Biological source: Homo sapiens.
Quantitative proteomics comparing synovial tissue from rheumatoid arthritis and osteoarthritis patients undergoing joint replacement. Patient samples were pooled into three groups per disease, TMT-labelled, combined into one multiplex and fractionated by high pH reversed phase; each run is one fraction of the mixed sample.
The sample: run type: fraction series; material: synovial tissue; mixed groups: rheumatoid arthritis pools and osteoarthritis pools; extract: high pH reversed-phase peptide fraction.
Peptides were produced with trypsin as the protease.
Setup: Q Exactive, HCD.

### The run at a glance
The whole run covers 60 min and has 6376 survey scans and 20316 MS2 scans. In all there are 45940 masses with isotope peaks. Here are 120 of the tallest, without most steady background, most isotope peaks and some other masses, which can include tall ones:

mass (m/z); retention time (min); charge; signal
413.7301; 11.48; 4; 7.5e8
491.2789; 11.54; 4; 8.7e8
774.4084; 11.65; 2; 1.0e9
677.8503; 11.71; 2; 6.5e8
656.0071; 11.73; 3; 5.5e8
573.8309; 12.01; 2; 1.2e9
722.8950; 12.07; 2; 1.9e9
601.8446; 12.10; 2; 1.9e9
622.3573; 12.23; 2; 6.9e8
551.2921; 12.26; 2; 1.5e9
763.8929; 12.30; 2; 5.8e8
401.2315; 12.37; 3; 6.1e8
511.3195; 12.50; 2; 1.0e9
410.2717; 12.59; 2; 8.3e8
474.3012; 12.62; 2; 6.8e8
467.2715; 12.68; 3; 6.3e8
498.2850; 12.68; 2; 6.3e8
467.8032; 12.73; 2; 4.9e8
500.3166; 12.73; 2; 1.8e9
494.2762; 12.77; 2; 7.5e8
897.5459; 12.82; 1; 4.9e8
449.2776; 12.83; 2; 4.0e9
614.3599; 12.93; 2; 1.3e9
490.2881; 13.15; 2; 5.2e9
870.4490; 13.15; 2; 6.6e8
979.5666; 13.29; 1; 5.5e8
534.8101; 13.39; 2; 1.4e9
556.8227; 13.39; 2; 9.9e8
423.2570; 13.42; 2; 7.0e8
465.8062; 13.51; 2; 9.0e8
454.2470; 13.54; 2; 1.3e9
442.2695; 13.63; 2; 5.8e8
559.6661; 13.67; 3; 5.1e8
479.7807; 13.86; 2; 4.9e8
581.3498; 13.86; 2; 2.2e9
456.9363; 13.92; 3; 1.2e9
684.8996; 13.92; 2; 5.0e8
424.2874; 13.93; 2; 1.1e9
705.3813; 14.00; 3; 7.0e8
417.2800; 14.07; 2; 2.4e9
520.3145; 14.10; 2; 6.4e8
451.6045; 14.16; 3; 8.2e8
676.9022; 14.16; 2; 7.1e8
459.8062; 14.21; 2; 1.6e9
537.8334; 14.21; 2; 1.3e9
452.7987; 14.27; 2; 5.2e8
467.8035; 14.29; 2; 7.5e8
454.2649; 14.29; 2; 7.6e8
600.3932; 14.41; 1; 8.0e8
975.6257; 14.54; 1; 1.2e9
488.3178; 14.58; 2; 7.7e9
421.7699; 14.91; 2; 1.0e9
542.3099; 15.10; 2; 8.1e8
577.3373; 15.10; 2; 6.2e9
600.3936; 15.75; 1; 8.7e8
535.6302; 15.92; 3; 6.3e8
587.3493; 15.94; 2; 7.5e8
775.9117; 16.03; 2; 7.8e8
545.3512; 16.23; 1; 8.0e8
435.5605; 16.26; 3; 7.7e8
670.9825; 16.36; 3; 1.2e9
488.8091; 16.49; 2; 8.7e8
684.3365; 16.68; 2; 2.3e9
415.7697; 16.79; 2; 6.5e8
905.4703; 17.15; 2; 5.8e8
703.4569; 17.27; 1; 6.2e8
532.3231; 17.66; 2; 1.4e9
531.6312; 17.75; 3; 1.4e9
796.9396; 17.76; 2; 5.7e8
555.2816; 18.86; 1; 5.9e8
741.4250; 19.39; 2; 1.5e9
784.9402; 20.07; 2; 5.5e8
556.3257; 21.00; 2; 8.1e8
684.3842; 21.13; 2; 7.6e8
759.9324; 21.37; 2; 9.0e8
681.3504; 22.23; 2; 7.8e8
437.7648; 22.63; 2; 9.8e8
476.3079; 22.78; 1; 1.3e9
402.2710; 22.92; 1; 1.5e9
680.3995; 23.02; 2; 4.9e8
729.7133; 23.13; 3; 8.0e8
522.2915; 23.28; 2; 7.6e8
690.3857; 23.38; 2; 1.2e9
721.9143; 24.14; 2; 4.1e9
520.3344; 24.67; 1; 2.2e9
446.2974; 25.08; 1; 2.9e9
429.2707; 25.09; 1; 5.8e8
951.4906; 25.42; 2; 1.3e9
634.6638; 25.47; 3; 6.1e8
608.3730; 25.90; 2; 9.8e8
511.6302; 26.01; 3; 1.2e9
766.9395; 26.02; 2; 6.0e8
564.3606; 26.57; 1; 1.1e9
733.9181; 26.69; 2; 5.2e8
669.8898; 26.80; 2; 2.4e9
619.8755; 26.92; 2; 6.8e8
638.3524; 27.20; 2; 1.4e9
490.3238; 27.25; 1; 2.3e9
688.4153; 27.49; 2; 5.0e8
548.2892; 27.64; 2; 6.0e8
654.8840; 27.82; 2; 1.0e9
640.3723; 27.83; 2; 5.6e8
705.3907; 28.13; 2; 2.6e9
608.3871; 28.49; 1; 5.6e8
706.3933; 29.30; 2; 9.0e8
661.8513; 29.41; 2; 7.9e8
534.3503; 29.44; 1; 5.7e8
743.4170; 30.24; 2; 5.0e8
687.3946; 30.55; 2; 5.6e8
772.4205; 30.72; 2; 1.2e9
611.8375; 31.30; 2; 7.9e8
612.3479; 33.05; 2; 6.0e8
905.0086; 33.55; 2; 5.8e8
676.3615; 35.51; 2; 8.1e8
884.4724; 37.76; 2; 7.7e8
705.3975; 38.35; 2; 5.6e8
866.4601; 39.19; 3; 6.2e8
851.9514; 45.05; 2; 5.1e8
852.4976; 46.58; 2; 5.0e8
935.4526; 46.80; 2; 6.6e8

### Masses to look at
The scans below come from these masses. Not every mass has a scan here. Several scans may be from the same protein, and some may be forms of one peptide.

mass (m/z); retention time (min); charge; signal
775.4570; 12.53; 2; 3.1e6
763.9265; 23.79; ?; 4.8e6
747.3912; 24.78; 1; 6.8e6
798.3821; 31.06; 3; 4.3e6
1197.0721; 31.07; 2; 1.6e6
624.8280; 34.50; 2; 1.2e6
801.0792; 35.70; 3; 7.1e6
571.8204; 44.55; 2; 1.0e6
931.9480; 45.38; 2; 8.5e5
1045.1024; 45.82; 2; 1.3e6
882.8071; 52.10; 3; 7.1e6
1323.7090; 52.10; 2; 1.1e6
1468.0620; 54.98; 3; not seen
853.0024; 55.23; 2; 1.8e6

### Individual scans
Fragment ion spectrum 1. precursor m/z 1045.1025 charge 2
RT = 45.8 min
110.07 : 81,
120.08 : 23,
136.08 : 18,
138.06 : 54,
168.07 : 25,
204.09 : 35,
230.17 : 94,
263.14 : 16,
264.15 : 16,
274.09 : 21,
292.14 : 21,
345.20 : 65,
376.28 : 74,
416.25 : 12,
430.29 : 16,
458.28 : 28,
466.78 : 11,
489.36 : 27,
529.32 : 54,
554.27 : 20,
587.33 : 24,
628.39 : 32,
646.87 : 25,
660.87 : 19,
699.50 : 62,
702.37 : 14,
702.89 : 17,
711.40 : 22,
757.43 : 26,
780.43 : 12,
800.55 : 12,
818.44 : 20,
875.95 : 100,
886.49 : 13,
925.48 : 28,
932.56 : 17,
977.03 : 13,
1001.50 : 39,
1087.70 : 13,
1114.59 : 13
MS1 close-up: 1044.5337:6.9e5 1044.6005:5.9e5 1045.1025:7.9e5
Ranked matches:
* [TMT6plex]-DIAVEEDLSSTPLLK[TMT6plex] with an M+1 precursor	99%
Protein: Neutrophil cytosol factor 4 (NCF4, Q15080)
Explained peaks:
* 376.28 = y1
* 489.36 = y2
* 699.50 = y4
* 800.55 = y5
* 1087.70 = y8
* 345.20 = b1
* 458.28 = b2
* 529.32 = b3
* 628.39 = b4
* 757.43 = b5
* 1001.50 = b7
* 1114.59 = b8
* 430.29 = a2
* 230.17 = whole tag

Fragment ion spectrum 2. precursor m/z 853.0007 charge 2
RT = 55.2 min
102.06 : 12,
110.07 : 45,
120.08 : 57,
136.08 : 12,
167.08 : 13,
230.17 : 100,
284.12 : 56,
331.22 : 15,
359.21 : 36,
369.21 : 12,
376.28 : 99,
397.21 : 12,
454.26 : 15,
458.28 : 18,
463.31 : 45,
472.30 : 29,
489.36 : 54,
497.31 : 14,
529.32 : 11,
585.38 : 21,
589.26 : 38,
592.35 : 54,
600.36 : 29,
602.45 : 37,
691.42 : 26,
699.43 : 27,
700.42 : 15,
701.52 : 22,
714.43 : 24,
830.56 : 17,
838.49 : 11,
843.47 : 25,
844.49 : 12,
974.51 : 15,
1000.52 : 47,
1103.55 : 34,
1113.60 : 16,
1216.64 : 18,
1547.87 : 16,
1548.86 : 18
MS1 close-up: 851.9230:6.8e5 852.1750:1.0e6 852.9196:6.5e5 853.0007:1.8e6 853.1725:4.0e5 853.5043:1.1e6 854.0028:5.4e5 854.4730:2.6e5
Ranked matches:
* [TMT6plex]-ELLEEMEILK[TMT6plex]	99%
Protein: Serine/threonine-protein kinase MRCK beta (CDC42BPB, Q9Y5S2)
Explained peaks:
* 376.28 = y1
* 489.36 = y2
* 602.45 = y3
* 359.21 = b1
* 472.30 = b2
* 585.38 = b3
* 714.43 = b4
* 843.47 = b5
* 974.51 = b6
* 1103.55 = b7
* 1216.64 = b8
* 331.22 = a1
* 844.49 = p-NH3(2+)
* 102.06 = immonium E
* 230.17 = whole tag

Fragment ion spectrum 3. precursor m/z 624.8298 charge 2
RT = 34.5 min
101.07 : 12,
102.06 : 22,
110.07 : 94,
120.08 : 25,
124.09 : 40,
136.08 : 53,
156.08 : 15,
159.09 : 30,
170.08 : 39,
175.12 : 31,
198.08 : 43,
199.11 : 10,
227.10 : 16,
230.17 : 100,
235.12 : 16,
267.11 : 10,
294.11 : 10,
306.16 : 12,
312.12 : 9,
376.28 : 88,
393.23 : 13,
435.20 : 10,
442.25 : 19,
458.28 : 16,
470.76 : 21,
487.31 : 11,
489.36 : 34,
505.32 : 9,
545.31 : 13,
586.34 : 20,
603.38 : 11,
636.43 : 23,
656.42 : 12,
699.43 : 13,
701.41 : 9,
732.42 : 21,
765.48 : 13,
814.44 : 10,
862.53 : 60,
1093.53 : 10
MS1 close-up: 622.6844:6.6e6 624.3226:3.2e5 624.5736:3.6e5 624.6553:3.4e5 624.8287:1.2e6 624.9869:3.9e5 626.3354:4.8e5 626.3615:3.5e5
Ranked matches:
* [TMT6plex]-QDILDEMR	90%
Protein: Protein enabled homolog (ENAH, Q8N8S7)
Explained peaks:
* 175.12 = y1
* 306.16 = y2
* 435.20 = y3
* 586.34 = b3
* 699.43 = b4
* 267.11 = y4-NH3(2+)
* 101.07 = immonium Q
* 102.06 = immonium E
* 230.17 = whole tag

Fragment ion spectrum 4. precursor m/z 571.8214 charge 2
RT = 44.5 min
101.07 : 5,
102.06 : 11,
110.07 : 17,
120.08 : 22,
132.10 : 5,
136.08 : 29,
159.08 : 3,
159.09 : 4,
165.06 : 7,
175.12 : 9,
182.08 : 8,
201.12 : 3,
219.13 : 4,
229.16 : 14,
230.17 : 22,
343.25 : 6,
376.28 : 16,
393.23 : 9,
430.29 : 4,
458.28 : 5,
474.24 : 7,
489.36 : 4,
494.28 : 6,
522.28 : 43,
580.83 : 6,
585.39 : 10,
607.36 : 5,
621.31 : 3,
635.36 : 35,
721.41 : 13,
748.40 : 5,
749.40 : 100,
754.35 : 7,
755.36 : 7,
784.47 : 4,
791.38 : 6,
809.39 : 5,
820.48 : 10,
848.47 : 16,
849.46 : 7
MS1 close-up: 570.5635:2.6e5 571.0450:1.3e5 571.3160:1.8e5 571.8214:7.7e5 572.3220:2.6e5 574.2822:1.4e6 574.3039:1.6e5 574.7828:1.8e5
Ranked matches:
* [TMT6plex]-YEINVLY	98%
Protein: Troponin T, slow skeletal muscle (TNNT1, P13805)
Explained peaks:
* 182.08 = y1
* 393.23 = b1
* 522.28 = b2
* 635.36 = b3
* 749.40 = b4
* 848.47 = b5
* 494.28 = a2
* 607.36 = a3
* 721.41 = a4
* 820.48 = a5
* 102.06 = immonium E
* 136.08 = immonium Y
* 230.17 = whole tag

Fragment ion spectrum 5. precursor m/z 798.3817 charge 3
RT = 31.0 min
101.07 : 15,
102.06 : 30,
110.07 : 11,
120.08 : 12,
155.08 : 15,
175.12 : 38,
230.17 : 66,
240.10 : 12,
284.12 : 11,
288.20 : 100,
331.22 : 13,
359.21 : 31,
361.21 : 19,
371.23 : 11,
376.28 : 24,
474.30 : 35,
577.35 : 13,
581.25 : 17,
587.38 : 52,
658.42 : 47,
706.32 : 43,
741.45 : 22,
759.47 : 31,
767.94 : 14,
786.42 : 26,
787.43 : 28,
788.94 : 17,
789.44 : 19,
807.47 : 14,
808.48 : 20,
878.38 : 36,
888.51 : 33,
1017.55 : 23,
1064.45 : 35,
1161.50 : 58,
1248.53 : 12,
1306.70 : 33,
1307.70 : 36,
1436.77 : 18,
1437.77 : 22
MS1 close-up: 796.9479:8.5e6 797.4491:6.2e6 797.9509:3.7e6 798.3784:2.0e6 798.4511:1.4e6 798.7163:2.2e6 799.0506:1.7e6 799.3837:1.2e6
Ranked matches:
* [TMT6plex]-MLLATEEQSPGEGDGNC[Carbamidomethyl]VTR	99%
Protein: Ceruloplasmin (CP, P00450)
Explained peaks:
* 175.12 = y1
* 878.38 = y8
* 1064.45 = y10
* 1161.50 = y11
* 581.25 = y11(2+)
* 1248.53 = y12
* 361.21 = b1
* 474.30 = b2
* 587.38 = b3
* 658.42 = b4
* 759.47 = b5
* 888.51 = b6
* 1017.55 = b7
* 741.45 = b5-H2O
* 155.08 = internal PG
* 284.12 = internal PGE
* 101.07 = immonium Q
* 102.06 = immonium E
* 230.17 = whole tag

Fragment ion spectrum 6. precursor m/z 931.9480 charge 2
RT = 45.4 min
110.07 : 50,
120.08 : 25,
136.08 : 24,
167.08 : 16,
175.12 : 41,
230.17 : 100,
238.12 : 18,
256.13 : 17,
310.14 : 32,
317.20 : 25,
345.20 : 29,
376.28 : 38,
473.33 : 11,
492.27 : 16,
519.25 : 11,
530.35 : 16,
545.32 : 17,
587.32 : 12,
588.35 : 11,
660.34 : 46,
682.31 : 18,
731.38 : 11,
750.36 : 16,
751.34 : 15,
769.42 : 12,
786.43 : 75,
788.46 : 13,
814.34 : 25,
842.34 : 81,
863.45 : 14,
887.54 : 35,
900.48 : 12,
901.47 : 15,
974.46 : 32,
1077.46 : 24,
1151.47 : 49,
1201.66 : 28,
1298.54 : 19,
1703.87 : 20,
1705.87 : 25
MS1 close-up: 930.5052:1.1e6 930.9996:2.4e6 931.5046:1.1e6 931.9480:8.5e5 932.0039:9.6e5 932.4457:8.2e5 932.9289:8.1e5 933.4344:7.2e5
Ranked matches:
* [TMT6plex]-DFPEEDDPTNWLR	90%
Protein: Neutrophil cytosol factor 4 (NCF4, Q15080)
Explained peaks:
* 175.12 = y1
* 786.43 = y6
* 345.20 = b1
* 492.27 = b2
* 1077.46 = b7
* 751.34 = y12-NH3(2+)
* 317.20 = a1
* 120.08 = immonium F
* 230.17 = whole tag
Likely also present: [TMT6plex]-SVEDAQDVSLALTQR, charge 2, m/z 931.00; its peaks: b3 545.32, y5 588.35, b4 660.34, b5 731.38, y8 887.54, b7 974.46, y11 1201.66

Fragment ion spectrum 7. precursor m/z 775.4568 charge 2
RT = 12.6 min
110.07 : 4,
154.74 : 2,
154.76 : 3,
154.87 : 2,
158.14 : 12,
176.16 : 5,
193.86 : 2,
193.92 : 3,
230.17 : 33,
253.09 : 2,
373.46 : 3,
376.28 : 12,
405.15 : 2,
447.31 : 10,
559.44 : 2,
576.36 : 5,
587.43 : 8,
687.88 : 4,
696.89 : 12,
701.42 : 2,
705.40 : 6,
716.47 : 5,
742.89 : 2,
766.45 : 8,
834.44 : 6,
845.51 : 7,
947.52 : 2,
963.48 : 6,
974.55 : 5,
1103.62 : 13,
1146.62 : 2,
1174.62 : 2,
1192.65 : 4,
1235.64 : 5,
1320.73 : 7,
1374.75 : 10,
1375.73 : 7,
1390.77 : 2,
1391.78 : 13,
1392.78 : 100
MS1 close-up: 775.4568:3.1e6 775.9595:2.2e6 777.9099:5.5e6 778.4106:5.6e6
Ranked matches:
* [TMT6plex]-K[TMT6plex]EEEEAK[TMT6plex]	99%
Protein: Troponin T, slow skeletal muscle (TNNT1, P13805) (or a close relative)
Explained peaks:
* 376.28 = y1
* 447.31 = y2
* 576.36 = y3
* 705.40 = y4
* 834.44 = y5
* 963.48 = y6
* 587.43 = b1
* 716.47 = b2
* 845.51 = b3
* 974.55 = b4
* 1103.62 = b5
* 1174.62 = b6
* 559.44 = a1
* 766.45 = p-H2O(2+)
* 230.17 = whole tag

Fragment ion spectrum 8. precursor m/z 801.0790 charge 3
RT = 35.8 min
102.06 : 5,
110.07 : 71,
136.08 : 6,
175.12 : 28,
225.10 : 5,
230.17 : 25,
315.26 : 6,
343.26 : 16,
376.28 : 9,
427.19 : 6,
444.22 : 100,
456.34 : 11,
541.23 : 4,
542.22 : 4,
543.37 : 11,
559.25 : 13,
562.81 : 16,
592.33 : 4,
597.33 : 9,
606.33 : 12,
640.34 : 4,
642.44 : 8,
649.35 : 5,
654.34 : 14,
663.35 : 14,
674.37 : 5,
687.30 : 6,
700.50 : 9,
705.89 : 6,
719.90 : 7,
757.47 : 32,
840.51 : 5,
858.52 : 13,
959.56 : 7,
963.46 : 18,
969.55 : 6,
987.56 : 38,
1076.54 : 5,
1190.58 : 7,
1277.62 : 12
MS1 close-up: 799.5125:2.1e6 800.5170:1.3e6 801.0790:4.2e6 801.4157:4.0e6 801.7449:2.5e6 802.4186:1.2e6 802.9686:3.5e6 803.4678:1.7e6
Ranked matches:
* [TMT6plex]-LISVDTEHSNIYLQN[Deamidated]GPDR	99%
Protein: Ceruloplasmin (CP, P00450)
Explained peaks:
* 175.12 = y1
* 444.22 = y4
* 559.25 = y5
* 687.30 = y6
* 963.46 = y8
* 1076.54 = y9
* 1190.58 = y10
* 1277.62 = y11
* 343.26 = b1
* 456.34 = b2
* 543.37 = b3
* 642.44 = b4
* 757.47 = b5
* 858.52 = b6
* 987.56 = b7
* 562.81 = b8(2+)
* 606.33 = b9(2+)
* 663.35 = b10(2+)
* 719.90 = b11(2+)
* 427.19 = y4-NH3
* 541.23 = y5-H2O
* 542.22 = y5-NH3
* 840.51 = b6-H2O
* 969.55 = b7-H2O
* 597.33 = b9-H2O(2+)
* 654.34 = b10-H2O(2+)
* 315.26 = a1
* 959.56 = a7
* 225.10 = internal HS
* 102.06 = immonium E
* 110.07 = immonium H
* 136.08 = immonium Y
* 230.17 = whole tag

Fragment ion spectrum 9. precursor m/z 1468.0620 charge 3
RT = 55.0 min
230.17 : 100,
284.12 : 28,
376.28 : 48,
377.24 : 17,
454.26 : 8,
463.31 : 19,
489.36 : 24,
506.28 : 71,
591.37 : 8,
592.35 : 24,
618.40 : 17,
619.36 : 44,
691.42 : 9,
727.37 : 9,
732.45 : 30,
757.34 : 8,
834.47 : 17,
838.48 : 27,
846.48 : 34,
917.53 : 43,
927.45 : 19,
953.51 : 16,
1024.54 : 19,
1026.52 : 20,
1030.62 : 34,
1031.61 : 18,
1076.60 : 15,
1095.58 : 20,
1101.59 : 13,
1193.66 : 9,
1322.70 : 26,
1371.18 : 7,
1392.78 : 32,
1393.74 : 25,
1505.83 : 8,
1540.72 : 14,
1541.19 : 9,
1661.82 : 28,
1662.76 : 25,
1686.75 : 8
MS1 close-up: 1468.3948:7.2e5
Ranked matches:
* [TMT6plex]-FEIINAIYEPTEEEC[Carbamidomethyl]EWK[TMT6plex]PDEEDEISEELK[TMT6plex] with an M+1 precursor	99%
Protein: Nucleosome assembly protein 1-like 1 (NAP1L1, P55209)
Explained peaks:
* 376.28 = y1
* 489.36 = y2
* 618.40 = y3
* 834.47 = y5
* 1076.60 = y7
* 1661.82 = y12
* 377.24 = b1
* 506.28 = b2
* 619.36 = b3
* 732.45 = b4
* 846.48 = b5
* 917.53 = b6
* 1030.62 = b7
* 1193.66 = b8
* 1322.70 = b9
* 591.37 = a3
* 230.17 = whole tag

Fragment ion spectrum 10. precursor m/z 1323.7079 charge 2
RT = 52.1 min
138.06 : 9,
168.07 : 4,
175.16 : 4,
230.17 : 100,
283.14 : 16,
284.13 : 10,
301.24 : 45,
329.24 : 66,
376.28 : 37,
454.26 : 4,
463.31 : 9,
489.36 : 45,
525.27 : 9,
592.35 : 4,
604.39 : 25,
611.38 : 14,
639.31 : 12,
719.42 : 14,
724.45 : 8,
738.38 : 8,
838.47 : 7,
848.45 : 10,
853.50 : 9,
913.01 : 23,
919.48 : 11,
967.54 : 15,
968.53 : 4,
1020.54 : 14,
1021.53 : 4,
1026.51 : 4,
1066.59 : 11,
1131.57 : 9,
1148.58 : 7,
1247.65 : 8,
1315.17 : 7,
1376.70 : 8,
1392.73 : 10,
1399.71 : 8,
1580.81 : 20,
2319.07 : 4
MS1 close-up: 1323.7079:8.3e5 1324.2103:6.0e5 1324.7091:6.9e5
Ranked matches:
* [TMT6plex]-VPANLENVGFEVQTAEDDLK[TMT6plex]	99%
Protein: Complement component C6 (C6, P13671)
Explained peaks:
* 376.28 = y1
* 489.36 = y2
* 604.39 = y3
* 719.42 = y4
* 848.45 = y5
* 919.48 = y6
* 1020.54 = y7
* 1148.58 = y8
* 1247.65 = y9
* 1376.70 = y10
* 1580.81 = y12
* 329.24 = b1
* 611.38 = b4
* 724.45 = b5
* 853.50 = b6
* 967.54 = b7
* 1066.59 = b8
* 1131.57 = y8-NH3
* 301.24 = a1
* 1315.17 = p-NH3(2+)
* 283.14 = internal PAN
* 525.27 = internal PANLE
* 639.31 = internal PANLEN
* 230.17 = whole tag

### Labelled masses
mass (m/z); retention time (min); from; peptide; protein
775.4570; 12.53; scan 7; [TMT6plex]-K[TMT6plex]EEEEAK[TMT6plex]; TNNT1 (or a close relative)
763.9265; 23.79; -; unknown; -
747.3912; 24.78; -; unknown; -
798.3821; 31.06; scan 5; [TMT6plex]-MLLATEEQSPGEGDGNC[Carbamidomethyl]VTR; CP
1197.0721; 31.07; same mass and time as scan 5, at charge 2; [TMT6plex]-MLLATEEQSPGEGDGNC[Carbamidomethyl]VTR; CP
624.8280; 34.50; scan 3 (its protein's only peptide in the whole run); [TMT6plex]-QDILDEMR; ENAH (rests on one peptide)
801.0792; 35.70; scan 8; [TMT6plex]-LISVDTEHSNIYLQN[Deamidated]GPDR; CP
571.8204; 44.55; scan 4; [TMT6plex]-YEINVLY; TNNT1
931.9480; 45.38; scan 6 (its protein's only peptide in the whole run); [TMT6plex]-DFPEEDDPTNWLR; NCF4 (rests on one peptide)
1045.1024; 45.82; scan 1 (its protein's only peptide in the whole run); [TMT6plex]-DIAVEEDLSSTPLLK[TMT6plex] with an M+1 precursor; NCF4 (rests on one peptide)
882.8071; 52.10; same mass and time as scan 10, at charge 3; [TMT6plex]-VPANLENVGFEVQTAEDDLK[TMT6plex]; C6
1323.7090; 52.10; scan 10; [TMT6plex]-VPANLENVGFEVQTAEDDLK[TMT6plex]; C6
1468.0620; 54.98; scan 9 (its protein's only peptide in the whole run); [TMT6plex]-FEIINAIYEPTEEEC[Carbamidomethyl]EWK[TMT6plex]PDEEDEISEELK[TMT6plex] with an M+1 precursor; NAP1L1 (rests on one peptide)
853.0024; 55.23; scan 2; [TMT6plex]-ELLEEMEILK[TMT6plex]; CDC42BPB

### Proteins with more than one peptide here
- Scans 1 and 6: 2 peptides of Neutrophil cytosol factor 4 (NCF4, Q15080). These scans cover residues 229-241 and 254-268 of its 339 residues.
- Scans 4 and 7: 2 peptides of Troponin T, slow skeletal muscle (TNNT1, P13805). These scans cover residues 135-141 and 249-255 of its 278 residues. 1 of the peptides could also come from a close relative.
- Scans 5 and 8: 2 peptides of Ceruloplasmin (CP, P00450). These scans cover residues 44-62 and 158-177 of its 1065 residues.